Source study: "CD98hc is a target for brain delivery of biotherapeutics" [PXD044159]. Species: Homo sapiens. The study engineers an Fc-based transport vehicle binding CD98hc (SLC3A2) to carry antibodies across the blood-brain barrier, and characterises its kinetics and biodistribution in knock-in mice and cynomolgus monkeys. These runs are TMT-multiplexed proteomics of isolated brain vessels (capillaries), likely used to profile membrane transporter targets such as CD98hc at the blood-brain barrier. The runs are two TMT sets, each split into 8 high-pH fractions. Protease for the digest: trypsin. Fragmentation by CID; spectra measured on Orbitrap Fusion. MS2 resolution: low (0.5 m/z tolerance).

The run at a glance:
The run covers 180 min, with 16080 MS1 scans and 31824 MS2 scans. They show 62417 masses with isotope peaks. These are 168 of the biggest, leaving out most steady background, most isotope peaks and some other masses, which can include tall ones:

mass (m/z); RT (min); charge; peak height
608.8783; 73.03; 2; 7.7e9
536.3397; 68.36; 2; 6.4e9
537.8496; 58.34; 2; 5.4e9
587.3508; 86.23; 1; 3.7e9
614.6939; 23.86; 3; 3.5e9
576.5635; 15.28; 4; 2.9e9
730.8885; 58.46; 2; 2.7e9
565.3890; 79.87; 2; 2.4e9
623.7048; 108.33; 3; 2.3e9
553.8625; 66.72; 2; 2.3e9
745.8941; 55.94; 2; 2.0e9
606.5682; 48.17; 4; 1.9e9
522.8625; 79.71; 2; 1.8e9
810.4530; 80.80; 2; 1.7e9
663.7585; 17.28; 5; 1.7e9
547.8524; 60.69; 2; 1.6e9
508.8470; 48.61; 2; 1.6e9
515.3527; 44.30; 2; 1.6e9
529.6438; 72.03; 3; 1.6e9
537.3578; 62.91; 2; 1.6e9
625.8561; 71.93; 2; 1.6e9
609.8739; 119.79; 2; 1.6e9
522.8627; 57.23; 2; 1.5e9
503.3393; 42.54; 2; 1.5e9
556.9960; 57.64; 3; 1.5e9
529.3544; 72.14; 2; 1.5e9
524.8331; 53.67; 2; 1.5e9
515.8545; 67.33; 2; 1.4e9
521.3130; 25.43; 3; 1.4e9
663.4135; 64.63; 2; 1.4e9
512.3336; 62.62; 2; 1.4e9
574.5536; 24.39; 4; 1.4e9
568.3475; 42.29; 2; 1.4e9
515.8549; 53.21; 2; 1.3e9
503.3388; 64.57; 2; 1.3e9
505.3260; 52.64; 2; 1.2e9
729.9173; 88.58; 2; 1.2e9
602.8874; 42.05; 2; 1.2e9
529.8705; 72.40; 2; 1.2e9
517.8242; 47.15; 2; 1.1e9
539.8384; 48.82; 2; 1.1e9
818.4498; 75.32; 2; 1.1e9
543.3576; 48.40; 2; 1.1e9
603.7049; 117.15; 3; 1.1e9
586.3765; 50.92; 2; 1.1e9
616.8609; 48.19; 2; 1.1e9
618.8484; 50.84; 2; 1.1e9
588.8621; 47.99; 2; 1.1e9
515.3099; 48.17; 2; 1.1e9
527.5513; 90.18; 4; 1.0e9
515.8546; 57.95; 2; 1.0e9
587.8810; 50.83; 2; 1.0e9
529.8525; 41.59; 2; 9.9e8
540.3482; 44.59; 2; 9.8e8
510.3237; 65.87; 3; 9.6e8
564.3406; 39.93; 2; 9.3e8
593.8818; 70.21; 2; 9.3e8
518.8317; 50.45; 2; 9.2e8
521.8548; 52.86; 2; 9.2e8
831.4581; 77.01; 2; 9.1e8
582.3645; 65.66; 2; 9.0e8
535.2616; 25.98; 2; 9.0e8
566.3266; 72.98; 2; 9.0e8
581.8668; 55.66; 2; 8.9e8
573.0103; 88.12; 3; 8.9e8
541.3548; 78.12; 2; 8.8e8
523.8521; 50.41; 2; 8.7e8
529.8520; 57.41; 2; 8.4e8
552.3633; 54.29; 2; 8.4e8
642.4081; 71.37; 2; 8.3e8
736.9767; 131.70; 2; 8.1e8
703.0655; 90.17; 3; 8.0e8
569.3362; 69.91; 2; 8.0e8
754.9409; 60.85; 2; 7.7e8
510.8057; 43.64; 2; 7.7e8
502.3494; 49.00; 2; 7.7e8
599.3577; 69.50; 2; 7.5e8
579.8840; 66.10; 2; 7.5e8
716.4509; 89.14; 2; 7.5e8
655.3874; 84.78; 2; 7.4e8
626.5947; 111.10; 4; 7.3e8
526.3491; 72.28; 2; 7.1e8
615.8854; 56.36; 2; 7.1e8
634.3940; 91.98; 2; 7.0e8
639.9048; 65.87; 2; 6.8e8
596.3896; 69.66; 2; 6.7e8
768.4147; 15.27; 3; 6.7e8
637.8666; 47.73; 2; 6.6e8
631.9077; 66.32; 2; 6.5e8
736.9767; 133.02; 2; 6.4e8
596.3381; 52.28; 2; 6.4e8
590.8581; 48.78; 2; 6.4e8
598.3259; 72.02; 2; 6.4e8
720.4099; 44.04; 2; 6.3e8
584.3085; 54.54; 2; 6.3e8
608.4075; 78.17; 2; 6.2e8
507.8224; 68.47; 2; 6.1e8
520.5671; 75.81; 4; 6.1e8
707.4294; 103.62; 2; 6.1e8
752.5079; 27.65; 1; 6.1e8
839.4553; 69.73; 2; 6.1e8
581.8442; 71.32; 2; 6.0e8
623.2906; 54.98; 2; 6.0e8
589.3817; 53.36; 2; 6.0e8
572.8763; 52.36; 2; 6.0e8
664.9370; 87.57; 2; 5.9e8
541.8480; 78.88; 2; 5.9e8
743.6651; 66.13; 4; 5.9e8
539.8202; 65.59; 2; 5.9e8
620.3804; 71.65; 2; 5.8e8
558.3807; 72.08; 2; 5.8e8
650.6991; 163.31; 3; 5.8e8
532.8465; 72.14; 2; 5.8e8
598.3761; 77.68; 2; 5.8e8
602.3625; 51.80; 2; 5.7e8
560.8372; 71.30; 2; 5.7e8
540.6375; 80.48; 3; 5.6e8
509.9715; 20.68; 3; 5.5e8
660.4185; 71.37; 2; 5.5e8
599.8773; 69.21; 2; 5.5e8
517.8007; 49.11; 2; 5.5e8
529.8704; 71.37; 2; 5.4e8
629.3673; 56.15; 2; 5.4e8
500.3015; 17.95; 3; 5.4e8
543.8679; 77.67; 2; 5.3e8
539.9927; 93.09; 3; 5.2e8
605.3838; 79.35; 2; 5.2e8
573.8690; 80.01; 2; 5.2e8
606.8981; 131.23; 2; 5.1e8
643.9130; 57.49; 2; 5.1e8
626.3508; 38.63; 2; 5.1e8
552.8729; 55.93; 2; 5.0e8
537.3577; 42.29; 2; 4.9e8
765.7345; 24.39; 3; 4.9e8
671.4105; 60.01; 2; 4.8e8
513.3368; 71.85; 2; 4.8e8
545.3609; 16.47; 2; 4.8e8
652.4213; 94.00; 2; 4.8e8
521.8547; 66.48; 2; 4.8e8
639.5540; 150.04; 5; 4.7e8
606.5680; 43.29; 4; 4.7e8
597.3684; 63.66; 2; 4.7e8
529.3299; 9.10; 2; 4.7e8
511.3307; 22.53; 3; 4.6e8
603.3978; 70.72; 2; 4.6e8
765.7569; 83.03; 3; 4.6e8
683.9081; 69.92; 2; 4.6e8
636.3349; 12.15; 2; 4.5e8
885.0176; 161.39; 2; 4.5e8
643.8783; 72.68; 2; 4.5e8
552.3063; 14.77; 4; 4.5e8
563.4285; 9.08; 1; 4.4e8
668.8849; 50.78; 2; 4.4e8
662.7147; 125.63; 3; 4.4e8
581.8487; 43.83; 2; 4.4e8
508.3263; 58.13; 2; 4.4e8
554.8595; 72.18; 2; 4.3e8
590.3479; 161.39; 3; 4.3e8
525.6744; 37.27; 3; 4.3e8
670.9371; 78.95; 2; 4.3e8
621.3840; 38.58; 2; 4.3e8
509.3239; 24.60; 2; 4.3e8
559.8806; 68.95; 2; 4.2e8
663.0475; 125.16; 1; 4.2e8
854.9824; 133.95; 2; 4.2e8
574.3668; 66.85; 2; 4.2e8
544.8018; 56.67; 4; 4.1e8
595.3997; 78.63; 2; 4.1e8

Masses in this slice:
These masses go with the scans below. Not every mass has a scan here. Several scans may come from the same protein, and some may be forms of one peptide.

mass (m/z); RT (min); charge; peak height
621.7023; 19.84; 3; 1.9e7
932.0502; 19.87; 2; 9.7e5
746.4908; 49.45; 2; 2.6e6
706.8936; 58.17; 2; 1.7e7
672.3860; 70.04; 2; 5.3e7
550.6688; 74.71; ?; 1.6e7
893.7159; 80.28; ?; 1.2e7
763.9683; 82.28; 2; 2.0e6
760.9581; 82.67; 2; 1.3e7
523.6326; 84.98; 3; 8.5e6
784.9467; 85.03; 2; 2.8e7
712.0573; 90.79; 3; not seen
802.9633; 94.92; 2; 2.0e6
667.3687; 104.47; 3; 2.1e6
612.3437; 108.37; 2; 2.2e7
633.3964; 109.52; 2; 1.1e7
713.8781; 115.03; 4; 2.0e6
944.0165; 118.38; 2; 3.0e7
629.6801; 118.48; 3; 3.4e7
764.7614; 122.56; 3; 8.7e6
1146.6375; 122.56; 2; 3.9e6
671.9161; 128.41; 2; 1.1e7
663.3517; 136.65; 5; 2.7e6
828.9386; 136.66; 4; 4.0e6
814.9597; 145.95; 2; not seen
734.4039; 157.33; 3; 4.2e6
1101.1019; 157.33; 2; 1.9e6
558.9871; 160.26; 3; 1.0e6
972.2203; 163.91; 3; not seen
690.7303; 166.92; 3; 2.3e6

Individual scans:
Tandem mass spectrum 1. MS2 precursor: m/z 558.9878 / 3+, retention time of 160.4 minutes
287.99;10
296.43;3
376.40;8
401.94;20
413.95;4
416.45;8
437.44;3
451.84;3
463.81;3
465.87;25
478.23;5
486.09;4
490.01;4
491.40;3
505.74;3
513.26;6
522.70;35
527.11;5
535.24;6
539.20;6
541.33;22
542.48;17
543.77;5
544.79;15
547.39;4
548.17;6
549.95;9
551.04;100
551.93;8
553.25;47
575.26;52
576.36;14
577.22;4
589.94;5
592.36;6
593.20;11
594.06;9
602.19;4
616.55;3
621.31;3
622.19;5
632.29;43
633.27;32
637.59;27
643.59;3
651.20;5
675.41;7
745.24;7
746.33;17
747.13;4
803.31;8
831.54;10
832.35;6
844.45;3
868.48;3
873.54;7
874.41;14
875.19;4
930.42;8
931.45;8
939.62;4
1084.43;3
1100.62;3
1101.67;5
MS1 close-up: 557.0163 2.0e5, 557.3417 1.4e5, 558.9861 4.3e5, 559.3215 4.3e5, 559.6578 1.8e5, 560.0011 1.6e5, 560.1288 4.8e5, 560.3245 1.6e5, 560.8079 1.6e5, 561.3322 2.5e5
Explained peaks:
* 287.99 = y2-H2O or y5^2
* 416.45 = b5^2
* 465.87 = b6^2
* 478.23 = y4
* 522.70 = b7^2
* 551.04 = b8^2
* 553.25 = p-H2O^3
* 575.26 = y5
* 576.36 = y5 13C
* 593.20 = a3
* 621.31 = b3
* 632.29 = y6
* 745.24 = y7
* 831.54 = b5
* 832.35 = b5 13C
* 844.45 = y8
* 930.42 = b6
* 1100.62 = b8
Top candidate: [TMT6plex]-DYLPLVLGPTAMR
Confidence in the match: 0.98
Other possibilities: none

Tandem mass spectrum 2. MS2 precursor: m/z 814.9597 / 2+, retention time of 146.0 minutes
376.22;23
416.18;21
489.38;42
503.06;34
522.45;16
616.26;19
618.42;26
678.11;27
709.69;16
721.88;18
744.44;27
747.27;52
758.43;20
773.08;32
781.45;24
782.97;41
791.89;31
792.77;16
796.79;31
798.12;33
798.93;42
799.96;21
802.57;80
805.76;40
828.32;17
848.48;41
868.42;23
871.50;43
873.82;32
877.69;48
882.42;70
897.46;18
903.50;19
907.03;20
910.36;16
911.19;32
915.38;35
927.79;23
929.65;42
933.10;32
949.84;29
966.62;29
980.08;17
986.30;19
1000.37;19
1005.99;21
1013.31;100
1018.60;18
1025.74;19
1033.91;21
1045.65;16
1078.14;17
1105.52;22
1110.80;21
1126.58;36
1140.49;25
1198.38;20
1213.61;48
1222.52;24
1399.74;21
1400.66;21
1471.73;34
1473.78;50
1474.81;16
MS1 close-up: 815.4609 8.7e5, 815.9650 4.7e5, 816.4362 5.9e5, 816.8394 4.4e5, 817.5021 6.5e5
Explained peaks:
* 376.22 = y1
* 416.18 = b1
* 489.38 = y2
* 503.06 = b2
* 616.26 = b3
* 618.42 = y3
* 747.27 = b4
* 781.45 = y4
* 805.76 = p-H2O^2
* 848.48 = b5
* 882.42 = y5
* 1013.31 = y6
* 1126.58 = y7
* 1140.49 = b7
* 1213.61 = y8
Top candidate: [TMT6plex]-WSIMTYELK[TMT6plex]
Confidence in the match: 0.99
Other possibilities: none

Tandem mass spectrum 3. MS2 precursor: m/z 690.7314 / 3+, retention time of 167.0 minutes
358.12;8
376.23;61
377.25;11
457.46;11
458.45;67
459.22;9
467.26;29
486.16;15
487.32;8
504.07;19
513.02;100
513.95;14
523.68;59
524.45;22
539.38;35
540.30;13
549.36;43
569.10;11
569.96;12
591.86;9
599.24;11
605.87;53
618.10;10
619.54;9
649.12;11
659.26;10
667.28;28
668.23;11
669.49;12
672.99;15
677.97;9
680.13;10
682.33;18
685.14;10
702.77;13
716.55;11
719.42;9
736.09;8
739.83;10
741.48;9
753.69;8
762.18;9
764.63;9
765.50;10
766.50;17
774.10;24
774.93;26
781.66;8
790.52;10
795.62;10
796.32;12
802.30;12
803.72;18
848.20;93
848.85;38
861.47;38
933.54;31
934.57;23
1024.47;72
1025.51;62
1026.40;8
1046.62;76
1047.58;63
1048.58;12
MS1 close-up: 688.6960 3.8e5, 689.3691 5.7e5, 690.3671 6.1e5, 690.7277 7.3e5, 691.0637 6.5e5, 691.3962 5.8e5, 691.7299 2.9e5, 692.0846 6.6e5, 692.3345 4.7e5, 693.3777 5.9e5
Explained peaks:
* 376.23 = y1
* 458.45 = b6-H2O^2
* 467.26 = b6^2
* 513.02 = y6^2
* 523.68 = b7^2
* 539.38 = y2
* 540.30 = y2 13C
* 667.28 = y3
* 668.23 = y3 13C
* 719.42 = b4
* 766.50 = b11^2
* 796.32 = y4
* 848.20 = b12^2
* 933.54 = b6
* 934.57 = b6 13C
* 1024.47 = y6
* 1046.62 = b7
* 1047.58 = b7 13C
Top candidate: [TMT6plex]-FQTITILPMEQYK[TMT6plex]
Confidence in the match: 0.99
Other possibilities: none

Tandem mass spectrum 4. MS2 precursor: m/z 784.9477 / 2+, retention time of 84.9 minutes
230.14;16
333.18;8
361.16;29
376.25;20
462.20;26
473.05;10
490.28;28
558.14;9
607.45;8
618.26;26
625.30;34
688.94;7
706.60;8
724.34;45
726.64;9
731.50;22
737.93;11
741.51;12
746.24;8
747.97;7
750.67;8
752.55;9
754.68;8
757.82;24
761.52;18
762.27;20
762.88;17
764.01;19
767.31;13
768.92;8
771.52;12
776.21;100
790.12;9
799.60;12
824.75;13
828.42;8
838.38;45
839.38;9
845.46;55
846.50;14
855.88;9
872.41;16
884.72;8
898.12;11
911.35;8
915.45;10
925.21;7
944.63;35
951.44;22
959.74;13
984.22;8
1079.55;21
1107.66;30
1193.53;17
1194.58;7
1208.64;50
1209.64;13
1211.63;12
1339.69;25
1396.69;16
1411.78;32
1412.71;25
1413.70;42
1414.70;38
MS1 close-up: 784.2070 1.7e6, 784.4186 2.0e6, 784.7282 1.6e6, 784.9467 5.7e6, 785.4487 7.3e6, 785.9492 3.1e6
Explained peaks:
* 376.25 = y1
* 618.26 = y3
* 724.34 = b4
* 731.50 = y4
* 776.21 = p-H2O^2
* 838.38 = b5
* 839.38 = b5 13C
* 845.46 = y5
* 846.50 = y5 13C
* 951.44 = b6
* 1193.53 = b8
* 1194.58 = b8 13C
Top candidate: [TMT6plex]-TYETNLEIK[TMT6plex]
Confidence in the match: 0.85
Other possibilities: none

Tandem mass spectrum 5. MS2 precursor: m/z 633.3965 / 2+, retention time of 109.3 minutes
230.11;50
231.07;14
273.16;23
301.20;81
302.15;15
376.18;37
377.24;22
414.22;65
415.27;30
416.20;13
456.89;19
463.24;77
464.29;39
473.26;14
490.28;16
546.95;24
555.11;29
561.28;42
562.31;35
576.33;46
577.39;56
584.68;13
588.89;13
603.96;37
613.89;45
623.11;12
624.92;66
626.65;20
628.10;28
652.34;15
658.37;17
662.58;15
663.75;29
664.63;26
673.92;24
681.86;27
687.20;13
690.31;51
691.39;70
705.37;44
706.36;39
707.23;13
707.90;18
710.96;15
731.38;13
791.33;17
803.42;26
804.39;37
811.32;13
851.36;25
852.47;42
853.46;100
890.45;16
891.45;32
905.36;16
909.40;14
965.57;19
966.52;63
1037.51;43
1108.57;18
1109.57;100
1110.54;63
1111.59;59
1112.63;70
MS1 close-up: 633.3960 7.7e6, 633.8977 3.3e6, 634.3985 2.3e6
Explained peaks:
* 273.16 = a1
* 301.20 = b1
* 376.18 = y1
* 414.22 = b2
* 463.24 = y2
* 561.28 = b3
* 576.33 = y3
* 690.31 = b4
* 705.37 = y4
* 803.42 = b5
* 852.47 = y5
* 890.45 = b6
* 965.57 = y6
Top candidate: [TMT6plex]-ALFEISK[TMT6plex]
Confidence in the match: 0.85
Other possibilities: [TMT6plex]-AIFELSK[TMT6plex] (confidence 0.15)

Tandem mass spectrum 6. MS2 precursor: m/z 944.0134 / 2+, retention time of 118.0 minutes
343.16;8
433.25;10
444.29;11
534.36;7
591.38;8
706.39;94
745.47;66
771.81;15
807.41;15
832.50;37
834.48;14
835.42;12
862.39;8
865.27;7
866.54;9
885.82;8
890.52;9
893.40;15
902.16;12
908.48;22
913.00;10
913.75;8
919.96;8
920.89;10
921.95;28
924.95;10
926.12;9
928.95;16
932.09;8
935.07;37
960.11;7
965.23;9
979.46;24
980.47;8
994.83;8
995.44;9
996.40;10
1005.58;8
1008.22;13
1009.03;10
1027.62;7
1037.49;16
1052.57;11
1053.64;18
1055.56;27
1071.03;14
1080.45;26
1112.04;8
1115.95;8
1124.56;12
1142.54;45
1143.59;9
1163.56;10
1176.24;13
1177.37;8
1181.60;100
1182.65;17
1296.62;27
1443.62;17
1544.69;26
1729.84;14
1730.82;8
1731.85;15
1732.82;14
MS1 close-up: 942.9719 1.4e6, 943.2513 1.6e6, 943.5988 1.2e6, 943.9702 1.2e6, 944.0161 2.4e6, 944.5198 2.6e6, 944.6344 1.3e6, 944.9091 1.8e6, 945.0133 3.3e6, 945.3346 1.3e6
Explained peaks:
* 343.16 = b1
* 433.25 = y2
* 444.29 = b2
* 534.36 = y3
* 591.38 = b3
* 706.39 = b4
* 745.47 = y5
* 807.41 = b5
* 832.50 = y6
* 890.52 = b6-H2O
* 908.48 = b6
* 935.07 = p-H2O^2
* 979.46 = y7
* 980.47 = y7 13C
* 1027.62 = a7
* 1037.49 = b7-H2O
* 1055.56 = b7
* 1080.45 = y8
* 1124.56 = b8-H2O
* 1142.54 = b8
* 1143.59 = b8 13C
* 1163.56 = y9-H2O
* 1181.60 = y9
* 1182.65 = y9 13C
* 1296.62 = y10
* 1443.62 = y11
* 1544.69 = y12
Top candidate: [TMT6plex]-LTFDTTFSPNTGK[TMT6plex]
Confidence in the match: 0.99
Other possibilities: none

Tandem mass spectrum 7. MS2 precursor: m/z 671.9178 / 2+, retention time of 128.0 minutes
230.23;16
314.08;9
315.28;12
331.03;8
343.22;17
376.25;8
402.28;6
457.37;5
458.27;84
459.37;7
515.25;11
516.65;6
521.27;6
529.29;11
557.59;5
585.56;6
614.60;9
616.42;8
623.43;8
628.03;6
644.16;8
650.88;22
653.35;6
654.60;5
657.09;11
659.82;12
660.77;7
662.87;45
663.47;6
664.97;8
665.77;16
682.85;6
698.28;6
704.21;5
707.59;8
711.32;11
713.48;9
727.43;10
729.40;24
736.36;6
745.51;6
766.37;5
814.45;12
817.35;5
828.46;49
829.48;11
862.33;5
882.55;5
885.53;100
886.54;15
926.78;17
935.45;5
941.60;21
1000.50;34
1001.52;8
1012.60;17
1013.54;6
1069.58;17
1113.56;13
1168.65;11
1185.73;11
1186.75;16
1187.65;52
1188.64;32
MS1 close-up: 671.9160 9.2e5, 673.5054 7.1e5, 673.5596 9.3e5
Explained peaks:
* 314.08 = y3-NH3
* 315.28 = a1
* 331.03 = y3
* 343.22 = b1
* 402.28 = y4
* 458.27 = b2
* 459.37 = b2 13C
* 515.25 = y5
* 529.29 = b3
* 616.42 = b4
* 662.87 = p-H2O^2
* 711.32 = b5-H2O
* 727.43 = y7
* 729.40 = b5
* 814.45 = y8
* 828.46 = b6
* 829.48 = b6 13C
* 885.53 = y9
* 886.54 = y9 13C
* 941.60 = b7
* 1000.50 = y10
* 1001.52 = y10 13C
* 1012.60 = b8
* 1013.54 = b8 13C
* 1069.58 = b9
* 1168.65 = b10
Top candidate: [TMT6plex]-LDASLVIAGVR
Confidence in the match: 0.99
Other possibilities: none

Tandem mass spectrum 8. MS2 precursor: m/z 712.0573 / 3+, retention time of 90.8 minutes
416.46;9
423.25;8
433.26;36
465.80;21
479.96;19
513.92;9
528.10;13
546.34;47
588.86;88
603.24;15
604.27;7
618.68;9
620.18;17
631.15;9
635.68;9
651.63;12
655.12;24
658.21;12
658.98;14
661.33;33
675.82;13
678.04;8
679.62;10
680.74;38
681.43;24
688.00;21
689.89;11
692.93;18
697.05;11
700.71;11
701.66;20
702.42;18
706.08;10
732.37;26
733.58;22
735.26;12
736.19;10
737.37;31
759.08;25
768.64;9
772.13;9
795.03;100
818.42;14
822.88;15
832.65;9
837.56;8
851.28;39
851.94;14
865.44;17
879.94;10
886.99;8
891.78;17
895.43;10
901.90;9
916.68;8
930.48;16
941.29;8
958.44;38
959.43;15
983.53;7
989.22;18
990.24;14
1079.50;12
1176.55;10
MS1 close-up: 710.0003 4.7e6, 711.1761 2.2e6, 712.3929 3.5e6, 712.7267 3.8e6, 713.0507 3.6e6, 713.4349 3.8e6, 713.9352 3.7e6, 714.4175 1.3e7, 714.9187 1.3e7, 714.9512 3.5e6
Explained peaks:
* 423.25 = b5^2
* 433.26 = y2
* 546.34 = y3
* 588.86 = y9^2
* 620.18 = b9^2
* 661.33 = y4
* 692.93 = b10-H2O^2
* 706.08 = p-H2O^3
* 732.37 = y5
* 737.37 = b11^2
* 795.03 = b12^2
* 851.28 = b13^2
* 879.94 = b14^2
* 895.43 = y6
* 930.48 = a6
* 941.29 = b6-NH3
* 958.44 = b6
* 959.43 = b6 13C
* 1079.50 = y8
* 1176.55 = y9
Top candidate: [TMT6plex]-ARPMC[Carbamidomethyl]IPPSYADLGK[TMT6plex]
Confidence in the match: 0.99
Other possibilities: none

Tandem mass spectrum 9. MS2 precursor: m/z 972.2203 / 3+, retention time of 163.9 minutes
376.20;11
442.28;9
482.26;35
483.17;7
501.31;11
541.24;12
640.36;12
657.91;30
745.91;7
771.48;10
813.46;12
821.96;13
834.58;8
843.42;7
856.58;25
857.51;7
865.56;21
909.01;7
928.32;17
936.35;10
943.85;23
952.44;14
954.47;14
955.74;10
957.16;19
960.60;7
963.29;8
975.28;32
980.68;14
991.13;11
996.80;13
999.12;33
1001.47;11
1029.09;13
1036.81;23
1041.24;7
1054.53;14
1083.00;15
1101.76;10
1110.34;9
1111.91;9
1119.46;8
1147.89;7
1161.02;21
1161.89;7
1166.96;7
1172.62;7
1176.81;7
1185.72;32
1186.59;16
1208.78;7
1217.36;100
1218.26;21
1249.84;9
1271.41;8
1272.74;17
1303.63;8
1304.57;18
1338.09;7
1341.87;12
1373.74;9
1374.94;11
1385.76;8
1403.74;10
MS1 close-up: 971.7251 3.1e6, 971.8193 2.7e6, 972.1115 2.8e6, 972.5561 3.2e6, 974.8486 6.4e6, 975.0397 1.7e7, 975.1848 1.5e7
Explained peaks:
* 482.26 = y4
* 483.17 = y4 13C
* 501.31 = y9^2
* 657.91 = b10^2
* 771.48 = b12^2
* 821.96 = b13^2
* 856.58 = b14-H2O^2
* 865.56 = b14^2
* 909.01 = y17^2
* 952.44 = y18^2
* 1001.47 = y9
* 1054.53 = b18^2
* 1161.02 = b20^2
* 1185.72 = y11
* 1186.59 = y11 13C
* 1217.36 = b21^2
* 1272.74 = y12
* 1373.74 = y13
Top candidate: [TMT6plex]-IRDNLGISTDNLTSPSPPVLIPPLR
Confidence in the match: 0.90
Other possibilities: none

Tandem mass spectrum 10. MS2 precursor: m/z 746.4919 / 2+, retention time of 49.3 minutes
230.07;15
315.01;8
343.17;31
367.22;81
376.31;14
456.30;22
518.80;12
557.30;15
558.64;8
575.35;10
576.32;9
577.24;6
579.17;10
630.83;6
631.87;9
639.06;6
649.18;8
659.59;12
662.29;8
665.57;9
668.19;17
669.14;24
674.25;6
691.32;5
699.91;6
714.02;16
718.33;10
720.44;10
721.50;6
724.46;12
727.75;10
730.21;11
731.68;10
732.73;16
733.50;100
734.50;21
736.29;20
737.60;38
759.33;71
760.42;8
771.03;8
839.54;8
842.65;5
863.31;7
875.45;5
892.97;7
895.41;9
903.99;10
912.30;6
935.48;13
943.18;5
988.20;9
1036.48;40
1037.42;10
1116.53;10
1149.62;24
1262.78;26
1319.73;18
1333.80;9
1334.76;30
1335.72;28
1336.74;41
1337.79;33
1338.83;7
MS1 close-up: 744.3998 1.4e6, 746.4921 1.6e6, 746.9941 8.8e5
Explained peaks:
* 343.17 = b1
* 376.31 = y1
* 456.30 = b2
* 518.80 = y5^2
* 557.30 = b3
* 575.35 = y6^2
* 733.50 = y2
* 734.50 = y2 13C
* 737.60 = p-H2O^2
* 759.33 = b5
* 760.42 = b5 13C
* 935.48 = y4
* 1036.48 = y5
* 1037.42 = y5 13C
* 1116.53 = b6
* 1149.62 = y6
Top candidate: [TMT6plex]-LITSDK[TMT6plex]K[TMT6plex]
Confidence in the match: 0.95
Other possibilities: none

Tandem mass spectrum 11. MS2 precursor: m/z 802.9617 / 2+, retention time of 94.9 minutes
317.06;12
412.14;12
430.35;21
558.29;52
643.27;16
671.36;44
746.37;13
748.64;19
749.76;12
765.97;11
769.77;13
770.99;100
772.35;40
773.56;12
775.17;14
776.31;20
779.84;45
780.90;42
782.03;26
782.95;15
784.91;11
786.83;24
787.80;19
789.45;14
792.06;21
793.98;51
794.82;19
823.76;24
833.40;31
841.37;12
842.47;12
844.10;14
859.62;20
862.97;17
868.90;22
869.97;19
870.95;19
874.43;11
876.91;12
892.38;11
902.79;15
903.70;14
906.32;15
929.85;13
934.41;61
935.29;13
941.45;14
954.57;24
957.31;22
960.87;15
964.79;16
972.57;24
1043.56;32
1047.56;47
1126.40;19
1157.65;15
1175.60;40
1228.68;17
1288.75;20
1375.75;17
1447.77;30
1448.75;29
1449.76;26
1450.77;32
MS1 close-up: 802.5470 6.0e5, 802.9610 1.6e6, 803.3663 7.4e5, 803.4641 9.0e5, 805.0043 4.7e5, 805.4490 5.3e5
Explained peaks:
* 317.06 = b1 or y6^2
* 412.14 = b2-H2O
* 430.35 = b2
* 558.29 = b3
* 671.36 = b4
* 746.37 = y7
* 772.35 = b5
* 793.98 = p-H2O^2
* 833.40 = y8
* 841.37 = b6-H2O
* 842.47 = b6-NH3
* 934.41 = y9
* 935.29 = y9 13C
* 954.57 = b7-H2O
* 972.57 = b7
* 1043.56 = b8
* 1047.56 = y10
* 1157.65 = b9
* 1175.60 = y11
* 1228.68 = b10
* 1288.75 = y12
Top candidate: [TMT6plex]-SLQITSIANATTR
Confidence in the match: 0.99
Other possibilities: none

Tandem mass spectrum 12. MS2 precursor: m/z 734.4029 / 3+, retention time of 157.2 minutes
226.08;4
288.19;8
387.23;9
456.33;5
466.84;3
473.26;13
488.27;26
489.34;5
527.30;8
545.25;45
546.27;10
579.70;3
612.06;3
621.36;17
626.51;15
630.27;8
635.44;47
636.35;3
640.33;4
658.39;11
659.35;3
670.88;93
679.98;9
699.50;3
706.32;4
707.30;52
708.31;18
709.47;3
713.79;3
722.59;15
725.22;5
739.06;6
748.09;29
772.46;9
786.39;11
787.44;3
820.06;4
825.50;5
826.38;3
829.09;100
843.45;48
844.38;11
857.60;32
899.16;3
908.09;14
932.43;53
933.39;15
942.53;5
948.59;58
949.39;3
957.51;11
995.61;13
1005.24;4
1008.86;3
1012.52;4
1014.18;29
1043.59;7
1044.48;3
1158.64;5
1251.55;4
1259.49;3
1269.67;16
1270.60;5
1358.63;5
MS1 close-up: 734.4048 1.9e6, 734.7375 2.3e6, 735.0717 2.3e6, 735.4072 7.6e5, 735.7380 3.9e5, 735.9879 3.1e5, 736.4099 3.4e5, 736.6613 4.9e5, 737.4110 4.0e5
Explained peaks:
* 288.19 = y2
* 387.23 = y3
* 488.27 = y4
* 489.34 = y4 13C
* 527.30 = y5-H2O
* 545.25 = y5
* 546.27 = y5 13C
* 621.36 = b9-H2O^2
* 626.51 = y12-H2O^2
* 630.27 = b9^2
* 635.44 = y12^2
* 640.33 = y6-H2O
* 658.39 = y6
* 659.35 = y6 13C
* 670.88 = b10-H2O^2
* 679.98 = b10^2
* 707.30 = b4
* 748.09 = y14^2
* 772.46 = b12^2
* 786.39 = y7
* 787.44 = y7 13C
* 820.06 = b13-H2O^2
* 825.50 = y8-H2O
* 829.09 = b13^2
* 843.45 = y8
* 844.38 = y8 13C
* 857.60 = b14^2
* 908.09 = b15^2
* 932.43 = b6
* 933.39 = b6 13C
* 942.53 = y9
* 948.59 = b16-H2O^2
* 957.51 = b16^2
* 1012.52 = b7-NH3
* 1014.18 = b17^2
* 1043.59 = y10
* 1044.48 = y10 13C
* 1158.64 = b8
* 1259.49 = b9
* 1269.67 = y12
* 1270.60 = y12 13C
* 1358.63 = b10
Top candidate: [TMT6plex]-FC[Carbamidomethyl]GLPQPETVGQLGTVLR
Confidence in the match: 0.99
Other possibilities: none

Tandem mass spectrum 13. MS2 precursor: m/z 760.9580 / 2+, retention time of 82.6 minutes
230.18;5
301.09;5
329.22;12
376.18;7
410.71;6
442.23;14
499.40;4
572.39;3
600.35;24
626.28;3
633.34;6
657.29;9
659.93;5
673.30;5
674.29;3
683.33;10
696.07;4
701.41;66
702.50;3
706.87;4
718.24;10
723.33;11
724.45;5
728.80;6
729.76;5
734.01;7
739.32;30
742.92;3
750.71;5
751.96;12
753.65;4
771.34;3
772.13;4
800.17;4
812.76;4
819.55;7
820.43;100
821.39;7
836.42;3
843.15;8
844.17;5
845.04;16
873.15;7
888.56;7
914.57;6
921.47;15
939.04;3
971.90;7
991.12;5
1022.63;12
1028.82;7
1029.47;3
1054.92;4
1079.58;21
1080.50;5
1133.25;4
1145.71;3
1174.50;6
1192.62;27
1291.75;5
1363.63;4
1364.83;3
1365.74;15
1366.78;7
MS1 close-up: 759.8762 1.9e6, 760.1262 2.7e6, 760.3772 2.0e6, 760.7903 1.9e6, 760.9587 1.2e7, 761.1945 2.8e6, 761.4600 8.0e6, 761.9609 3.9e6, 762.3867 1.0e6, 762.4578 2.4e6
Explained peaks:
* 329.22 = b1
* 376.18 = y1
* 410.71 = y5^2
* 442.23 = b2
* 499.40 = b3
* 572.39 = a4
* 600.35 = b4
* 626.28 = y3
* 683.33 = b5-H2O
* 701.41 = b5
* 702.50 = b5 13C
* 723.33 = y4
* 724.45 = y4 13C
* 751.96 = p-H2O^2
* 820.43 = y5
* 821.39 = y5 13C
* 921.47 = y6
* 1022.63 = y7
* 1079.58 = y8
* 1080.50 = y8 13C
* 1145.71 = b9
* 1192.62 = y9
Top candidate: [TMT6plex]-VLGTTPPSYK[TMT6plex]
Confidence in the match: 0.99
Other possibilities: none

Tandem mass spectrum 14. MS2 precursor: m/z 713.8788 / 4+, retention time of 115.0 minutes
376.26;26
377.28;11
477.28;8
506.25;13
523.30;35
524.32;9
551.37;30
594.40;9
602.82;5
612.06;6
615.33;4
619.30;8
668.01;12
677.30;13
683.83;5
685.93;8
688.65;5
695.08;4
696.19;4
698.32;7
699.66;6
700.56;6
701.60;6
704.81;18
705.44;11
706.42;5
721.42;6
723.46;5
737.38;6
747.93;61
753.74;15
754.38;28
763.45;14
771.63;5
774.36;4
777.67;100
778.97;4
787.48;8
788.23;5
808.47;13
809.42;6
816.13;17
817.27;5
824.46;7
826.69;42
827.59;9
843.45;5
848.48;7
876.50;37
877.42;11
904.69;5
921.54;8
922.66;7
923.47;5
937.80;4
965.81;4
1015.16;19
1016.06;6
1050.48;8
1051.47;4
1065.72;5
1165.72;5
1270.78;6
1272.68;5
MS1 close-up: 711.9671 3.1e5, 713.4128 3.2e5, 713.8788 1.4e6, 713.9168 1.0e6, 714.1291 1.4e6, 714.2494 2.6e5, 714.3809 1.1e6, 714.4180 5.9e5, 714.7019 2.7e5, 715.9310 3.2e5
Explained peaks:
* 376.26 = y1
* 506.25 = y2-NH3
* 523.30 = y2
* 524.32 = y2 13C
* 594.40 = y3
* 677.30 = b21^3
* 705.44 = y4-H2O
* 723.46 = y4
* 753.74 = b23^3
* 777.67 = b24^3
* 787.48 = y13^2
* 816.13 = y14^2
* 824.46 = y5
* 826.69 = b25^3
* 1015.16 = b21^2
* 1065.72 = b22^2
* 1165.72 = b24^2
Top candidate: LHGGTPANFLDVGGGATVHQVTEAFK[TMT6plex]
Confidence in the match: 0.99
Other possibilities: none

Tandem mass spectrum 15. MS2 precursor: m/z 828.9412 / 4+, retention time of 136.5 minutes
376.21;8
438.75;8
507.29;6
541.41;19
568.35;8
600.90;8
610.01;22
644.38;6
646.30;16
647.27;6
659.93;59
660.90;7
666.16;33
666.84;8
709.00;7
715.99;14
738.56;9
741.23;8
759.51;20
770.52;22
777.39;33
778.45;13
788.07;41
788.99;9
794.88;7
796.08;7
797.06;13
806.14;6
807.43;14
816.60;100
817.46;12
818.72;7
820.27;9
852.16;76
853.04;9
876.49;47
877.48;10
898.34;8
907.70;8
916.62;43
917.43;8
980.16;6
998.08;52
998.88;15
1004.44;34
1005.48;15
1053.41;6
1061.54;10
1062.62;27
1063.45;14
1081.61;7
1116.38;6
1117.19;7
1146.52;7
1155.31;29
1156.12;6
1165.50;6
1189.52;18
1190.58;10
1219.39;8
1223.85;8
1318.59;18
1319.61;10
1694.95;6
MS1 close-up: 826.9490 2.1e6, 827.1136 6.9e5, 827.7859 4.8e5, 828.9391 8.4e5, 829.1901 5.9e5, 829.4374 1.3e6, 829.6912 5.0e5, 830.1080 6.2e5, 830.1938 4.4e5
Explained peaks:
* 376.21 = y1
* 438.75 = b6^2
* 507.29 = y2
* 541.41 = y7^2
* 568.35 = y14^3
* 610.01 = y8^2
* 644.38 = y3
* 646.30 = b4
* 647.27 = b4 13C
* 659.93 = b10^2 or y16-H2O^3
* 666.84 = y9^2
* 715.99 = y10^2
* 759.51 = y11^2
* 770.52 = y19^3
* 777.39 = b5
* 778.45 = b5 13C
* 788.07 = y12^2
* 816.60 = y13^2
* 852.16 = y14^2
* 876.49 = b6
* 877.48 = b6 13C
* 898.34 = b15^2
* 916.62 = y15^2
* 998.08 = y16^2
* 1004.44 = b7
* 1005.48 = b7 13C
* 1053.41 = y17-H2O^2
* 1061.54 = b8
* 1062.62 = y17^2
* 1081.61 = y7
* 1116.38 = b19^2
* 1155.31 = y19^2
* 1165.50 = b20^2
* 1189.52 = b9
* 1190.58 = b9 13C
* 1219.39 = y20^2
* 1318.59 = b10
* 1319.61 = b10 13C
Top candidate: [TMT6plex]-LATMMVQGQEYEAGGSVIHPLNLHMK[TMT6plex]
Confidence in the match: 0.99
Other possibilities: none

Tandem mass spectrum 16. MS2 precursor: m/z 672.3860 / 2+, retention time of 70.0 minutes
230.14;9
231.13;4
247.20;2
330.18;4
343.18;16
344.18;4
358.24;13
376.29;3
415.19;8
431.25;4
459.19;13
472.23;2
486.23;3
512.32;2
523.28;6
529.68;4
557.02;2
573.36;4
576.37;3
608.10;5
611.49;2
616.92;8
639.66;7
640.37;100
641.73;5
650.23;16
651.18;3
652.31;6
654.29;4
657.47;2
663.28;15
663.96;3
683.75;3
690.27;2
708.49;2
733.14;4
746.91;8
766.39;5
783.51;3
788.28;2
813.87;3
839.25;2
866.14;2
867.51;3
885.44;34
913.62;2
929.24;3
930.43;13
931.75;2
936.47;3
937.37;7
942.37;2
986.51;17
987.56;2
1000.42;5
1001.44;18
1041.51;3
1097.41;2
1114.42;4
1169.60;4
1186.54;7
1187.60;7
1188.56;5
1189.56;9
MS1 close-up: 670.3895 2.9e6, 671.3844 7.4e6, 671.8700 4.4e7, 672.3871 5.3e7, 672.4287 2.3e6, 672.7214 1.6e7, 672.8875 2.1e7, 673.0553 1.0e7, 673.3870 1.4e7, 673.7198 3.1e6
Explained peaks:
* 330.18 = a1
* 358.24 = b1
* 459.19 = b2
* 663.28 = p-H2O^2
* 766.39 = b5
* 885.44 = y8
* 986.51 = y9
* 987.56 = y9 13C
* 1041.51 = b7
* 1169.60 = b9
Top candidate: [TMT6plex]-QTPPLFQAGR
Confidence in the match: 0.99
Other possibilities: none

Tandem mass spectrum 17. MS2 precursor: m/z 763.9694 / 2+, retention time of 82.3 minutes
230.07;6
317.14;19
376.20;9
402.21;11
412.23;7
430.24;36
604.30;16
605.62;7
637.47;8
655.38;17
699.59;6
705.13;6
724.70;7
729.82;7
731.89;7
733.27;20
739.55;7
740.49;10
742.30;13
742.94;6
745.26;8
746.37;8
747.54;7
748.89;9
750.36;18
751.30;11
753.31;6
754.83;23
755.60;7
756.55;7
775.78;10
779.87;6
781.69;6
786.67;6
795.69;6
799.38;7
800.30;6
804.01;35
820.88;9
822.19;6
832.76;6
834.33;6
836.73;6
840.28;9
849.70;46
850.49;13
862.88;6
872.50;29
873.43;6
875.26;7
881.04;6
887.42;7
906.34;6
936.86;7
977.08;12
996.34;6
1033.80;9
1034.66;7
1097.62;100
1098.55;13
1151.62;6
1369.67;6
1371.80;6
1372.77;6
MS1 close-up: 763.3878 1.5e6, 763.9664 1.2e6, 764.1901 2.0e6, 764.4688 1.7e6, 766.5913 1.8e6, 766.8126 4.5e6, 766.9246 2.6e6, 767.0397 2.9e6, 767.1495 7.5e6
Explained peaks:
* 317.14 = b1
* 376.20 = y1
* 402.21 = a2
* 412.23 = b2-H2O
* 430.24 = b2
* 637.47 = b4-H2O
* 655.38 = b4
* 754.83 = p-H2O^2
* 872.50 = y6
* 873.43 = y6 13C
* 1097.62 = y8
* 1098.55 = y8 13C
* 1151.62 = b9
Top candidate: [TMT6plex]-SIPQPTNALK[TMT6plex]
Confidence in the match: 0.98
Other possibilities: none

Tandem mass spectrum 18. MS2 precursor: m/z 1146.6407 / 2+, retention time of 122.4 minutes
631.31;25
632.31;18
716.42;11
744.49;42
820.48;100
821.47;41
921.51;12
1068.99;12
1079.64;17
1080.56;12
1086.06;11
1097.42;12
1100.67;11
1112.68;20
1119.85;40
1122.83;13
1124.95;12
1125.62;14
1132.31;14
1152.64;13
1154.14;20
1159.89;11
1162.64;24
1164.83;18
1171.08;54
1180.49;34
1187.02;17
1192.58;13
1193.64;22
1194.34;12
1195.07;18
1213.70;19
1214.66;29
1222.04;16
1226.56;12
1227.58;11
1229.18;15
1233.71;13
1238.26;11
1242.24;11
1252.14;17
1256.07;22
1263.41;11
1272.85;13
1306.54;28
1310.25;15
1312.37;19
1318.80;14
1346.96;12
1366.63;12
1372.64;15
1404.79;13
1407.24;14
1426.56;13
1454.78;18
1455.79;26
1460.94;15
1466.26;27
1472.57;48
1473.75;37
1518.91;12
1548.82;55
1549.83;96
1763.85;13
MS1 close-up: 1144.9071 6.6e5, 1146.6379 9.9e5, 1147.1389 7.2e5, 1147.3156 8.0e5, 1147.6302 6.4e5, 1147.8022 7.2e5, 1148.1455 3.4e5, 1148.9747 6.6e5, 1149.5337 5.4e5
Against scan 13, this peptide measures about 771.37 Da heavier. The peaks in common include scan 13's y5, y6, y8 and y9. Shifted by that mass: that scan's b1 to 1100.67 (b9 here), b2 to 1213.70 (b10 here).
Explained peaks:
* 631.31 = b5
* 716.42 = a6
* 744.49 = b6
* 820.48 = y5
* 821.47 = y5 13C
* 921.51 = y6
* 1079.64 = y8
* 1080.56 = y8 13C
* 1100.67 = b9
* 1192.58 = y9
* 1213.70 = b10
* 1454.78 = b13-H2O
* 1548.82 = y12
Top candidate: [TMT6plex]-GATATLPC[Carbamidomethyl]VLGTTPPSYK[TMT6plex]
Confidence in the match: 0.90
Other possibilities: none

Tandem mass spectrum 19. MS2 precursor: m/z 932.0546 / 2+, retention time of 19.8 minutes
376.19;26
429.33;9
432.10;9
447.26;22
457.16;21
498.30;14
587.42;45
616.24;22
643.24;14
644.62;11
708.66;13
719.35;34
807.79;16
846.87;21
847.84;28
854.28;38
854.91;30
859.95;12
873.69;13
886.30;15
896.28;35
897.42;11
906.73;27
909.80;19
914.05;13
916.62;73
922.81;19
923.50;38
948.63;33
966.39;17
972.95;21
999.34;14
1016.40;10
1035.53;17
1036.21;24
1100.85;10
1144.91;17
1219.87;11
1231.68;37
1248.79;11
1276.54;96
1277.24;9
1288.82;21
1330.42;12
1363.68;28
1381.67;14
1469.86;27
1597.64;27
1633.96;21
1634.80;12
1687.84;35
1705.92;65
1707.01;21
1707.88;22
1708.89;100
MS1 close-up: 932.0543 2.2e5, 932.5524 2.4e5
Explained peaks:
* 376.19 = y1
* 429.33 = y2-H2O
* 447.26 = y2
* 587.42 = b1
* 616.24 = a2 or b9^2
* 644.62 = b2
* 719.35 = y5
* 923.50 = p-H2O^2
* 948.63 = y8
* 1016.40 = b6
* 1035.53 = y9
* 1219.87 = y11
* 1231.68 = b9
* 1276.54 = y12
* 1288.82 = b10
* 1469.86 = b12-H2O
Top candidate: [TMT6plex]-K[TMT6plex]GPSSTGASGQAK[TMT6plex]
Confidence in the match: 0.90
Other possibilities: none

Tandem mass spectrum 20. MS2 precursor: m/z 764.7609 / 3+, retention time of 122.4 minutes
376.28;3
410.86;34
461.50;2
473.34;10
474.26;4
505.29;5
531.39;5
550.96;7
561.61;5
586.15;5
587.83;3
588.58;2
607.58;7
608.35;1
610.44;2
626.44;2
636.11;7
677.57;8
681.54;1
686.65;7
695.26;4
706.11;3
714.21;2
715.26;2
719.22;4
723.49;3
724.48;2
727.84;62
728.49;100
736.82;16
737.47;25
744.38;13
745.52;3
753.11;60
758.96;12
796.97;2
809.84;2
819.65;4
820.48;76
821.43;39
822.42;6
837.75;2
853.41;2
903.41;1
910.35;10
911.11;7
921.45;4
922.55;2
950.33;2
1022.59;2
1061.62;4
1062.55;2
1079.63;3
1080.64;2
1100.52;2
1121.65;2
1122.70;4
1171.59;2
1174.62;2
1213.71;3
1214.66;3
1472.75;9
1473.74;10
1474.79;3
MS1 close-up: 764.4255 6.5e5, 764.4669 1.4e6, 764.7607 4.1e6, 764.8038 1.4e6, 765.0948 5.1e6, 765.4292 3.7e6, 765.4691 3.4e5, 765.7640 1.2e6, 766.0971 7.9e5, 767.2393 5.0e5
The same neutral mass as scan 18, at another charge and at about the same time. Recurring here: that scan's b6, b9, b10, y5, y6 and y8.
Explained peaks:
* 376.28 = y1
* 410.86 = y5^2
* 550.96 = b9^2
* 587.83 = y9-H2O^2
* 607.58 = b10^2
* 636.11 = b11^2
* 677.57 = b12-H2O^2
* 723.49 = y4
* 724.48 = y4 13C
* 727.84 = b13-H2O^2
* 736.82 = b13^2
* 744.38 = b6
* 745.52 = b6 13C
* 758.96 = p-H2O^3
* 820.48 = y5
* 821.43 = y5 13C
* 921.45 = y6
* 922.55 = y6 13C
* 1061.62 = y8-H2O
* 1062.55 = y8-H2O 13C
* 1079.63 = y8
* 1080.64 = y8 13C
* 1100.52 = b9
* 1213.71 = b10
* 1472.75 = b13
Top candidate: [TMT6plex]-GATATLPC[Carbamidomethyl]VLGTTPPSYK[TMT6plex]
Confidence in the match: 0.99
Other possibilities: none

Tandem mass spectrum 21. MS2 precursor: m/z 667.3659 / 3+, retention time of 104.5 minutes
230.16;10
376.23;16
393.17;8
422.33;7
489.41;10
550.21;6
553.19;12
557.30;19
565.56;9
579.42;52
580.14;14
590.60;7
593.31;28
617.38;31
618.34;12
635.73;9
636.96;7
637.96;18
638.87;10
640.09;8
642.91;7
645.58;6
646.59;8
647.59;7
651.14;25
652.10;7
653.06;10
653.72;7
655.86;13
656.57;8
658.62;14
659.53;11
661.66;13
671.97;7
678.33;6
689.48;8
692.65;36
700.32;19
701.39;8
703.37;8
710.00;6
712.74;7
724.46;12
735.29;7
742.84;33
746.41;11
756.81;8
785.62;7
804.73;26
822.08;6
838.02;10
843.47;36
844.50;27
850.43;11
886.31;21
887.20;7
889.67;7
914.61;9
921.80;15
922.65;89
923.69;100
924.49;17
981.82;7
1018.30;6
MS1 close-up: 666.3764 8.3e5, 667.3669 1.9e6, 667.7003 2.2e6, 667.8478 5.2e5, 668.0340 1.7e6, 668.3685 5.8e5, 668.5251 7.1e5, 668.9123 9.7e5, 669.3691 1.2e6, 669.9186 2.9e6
Explained peaks:
* 376.23 = y1
* 393.17 = b1
* 422.33 = y6^2
* 489.41 = y2
* 553.19 = b2
* 579.42 = b7^2
* 617.38 = y4
* 618.34 = y4 13C
* 651.14 = y10^2
* 661.66 = p-H2O^3
* 692.65 = b9^2
* 700.32 = b3
* 701.39 = b3 13C
* 724.46 = y11^2
* 746.41 = y5
* 756.81 = b11^2
* 843.47 = y6
Top candidate: [TMT6plex]-YC[Carbamidomethyl]FPFGRPEGALK[TMT6plex]
Confidence in the match: 0.99
Other possibilities: none

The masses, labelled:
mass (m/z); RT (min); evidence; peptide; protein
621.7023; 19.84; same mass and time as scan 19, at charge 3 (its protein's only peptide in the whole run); [TMT6plex]-K[TMT6plex]GPSSTGASGQAK[TMT6plex]; SLTM (rests on one peptide)
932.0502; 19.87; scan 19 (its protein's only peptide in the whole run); [TMT6plex]-K[TMT6plex]GPSSTGASGQAK[TMT6plex]; SLTM (rests on one peptide)
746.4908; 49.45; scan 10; [TMT6plex]-LITSDK[TMT6plex]K[TMT6plex]; SUCLA2
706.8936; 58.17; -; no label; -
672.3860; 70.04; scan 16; [TMT6plex]-QTPPLFQAGR; METRN
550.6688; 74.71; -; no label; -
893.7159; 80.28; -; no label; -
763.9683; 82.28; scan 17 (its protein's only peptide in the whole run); [TMT6plex]-SIPQPTNALK[TMT6plex]; DAAM1 (rests on one peptide)
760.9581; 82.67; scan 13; [TMT6plex]-VLGTTPPSYK[TMT6plex]; HAPLN2
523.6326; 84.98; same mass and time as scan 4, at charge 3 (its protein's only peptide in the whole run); [TMT6plex]-TYETNLEIK[TMT6plex]; NLRP7 (rests on one peptide)
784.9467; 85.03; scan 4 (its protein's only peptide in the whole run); [TMT6plex]-TYETNLEIK[TMT6plex]; NLRP7 (rests on one peptide)
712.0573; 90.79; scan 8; [TMT6plex]-ARPMC[Carbamidomethyl]IPPSYADLGK[TMT6plex]; VDAC2
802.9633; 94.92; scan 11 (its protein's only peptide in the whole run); [TMT6plex]-SLQITSIANATTR; HADH (rests on one peptide)
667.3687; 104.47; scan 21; [TMT6plex]-YC[Carbamidomethyl]FPFGRPEGALK[TMT6plex]; CADPS (or a close relative)
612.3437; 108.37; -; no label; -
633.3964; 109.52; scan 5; [TMT6plex]-ALFEISK[TMT6plex]; CAV2 (or a close relative)
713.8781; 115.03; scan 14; LHGGTPANFLDVGGGATVHQVTEAFK[TMT6plex]; SUCLA2
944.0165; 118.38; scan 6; [TMT6plex]-LTFDTTFSPNTGK[TMT6plex]; VDAC2
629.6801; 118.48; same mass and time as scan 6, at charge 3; [TMT6plex]-LTFDTTFSPNTGK[TMT6plex]; VDAC2
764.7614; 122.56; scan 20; [TMT6plex]-GATATLPC[Carbamidomethyl]VLGTTPPSYK[TMT6plex]; HAPLN2
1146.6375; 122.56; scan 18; [TMT6plex]-GATATLPC[Carbamidomethyl]VLGTTPPSYK[TMT6plex]; HAPLN2
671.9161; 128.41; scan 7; [TMT6plex]-LDASLVIAGVR; HAPLN2
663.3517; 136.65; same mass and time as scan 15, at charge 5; [TMT6plex]-LATMMVQGQEYEAGGSVIHPLNLHMK[TMT6plex]; PCYOX1
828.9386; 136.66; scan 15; [TMT6plex]-LATMMVQGQEYEAGGSVIHPLNLHMK[TMT6plex]; PCYOX1
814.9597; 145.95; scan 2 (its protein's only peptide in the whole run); [TMT6plex]-WSIMTYELK[TMT6plex]; DGKH (rests on one peptide)
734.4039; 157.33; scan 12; [TMT6plex]-FC[Carbamidomethyl]GLPQPETVGQLGTVLR; MPO
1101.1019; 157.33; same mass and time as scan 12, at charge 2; [TMT6plex]-FC[Carbamidomethyl]GLPQPETVGQLGTVLR; MPO
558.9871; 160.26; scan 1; [TMT6plex]-DYLPLVLGPTAMR; MPO
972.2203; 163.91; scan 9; [TMT6plex]-IRDNLGISTDNLTSPSPPVLIPPLR; RALGAPA1
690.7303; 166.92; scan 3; [TMT6plex]-FQTITILPMEQYK[TMT6plex]; RASAL2

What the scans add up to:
- Scans 1 and 12: 2 peptides of Myeloperoxidase (MPO, P05164). These scans cover residues 461-473 and 605-622 of its 745 residues.
- Scans 6 and 8: 2 peptides of Non-selective voltage-gated ion channel VDAC2 (VDAC2, P45880). These scans cover residues 9-23 and 108-120 of its 294 residues.
- Scans 7, 13, 18 and 20: 3 peptides of Hyaluronan and proteoglycan link protein 2 (HAPLN2, Q9GZV7). These scans cover residues 50-67 and 109-119 of its 340 residues.
- Scans 10 and 14: 2 peptides of Succinate--CoA ligase [ADP-forming] subunit beta, mitochondrial (SUCLA2, Q9P2R7). These scans cover residues 337-369 of its 463 residues.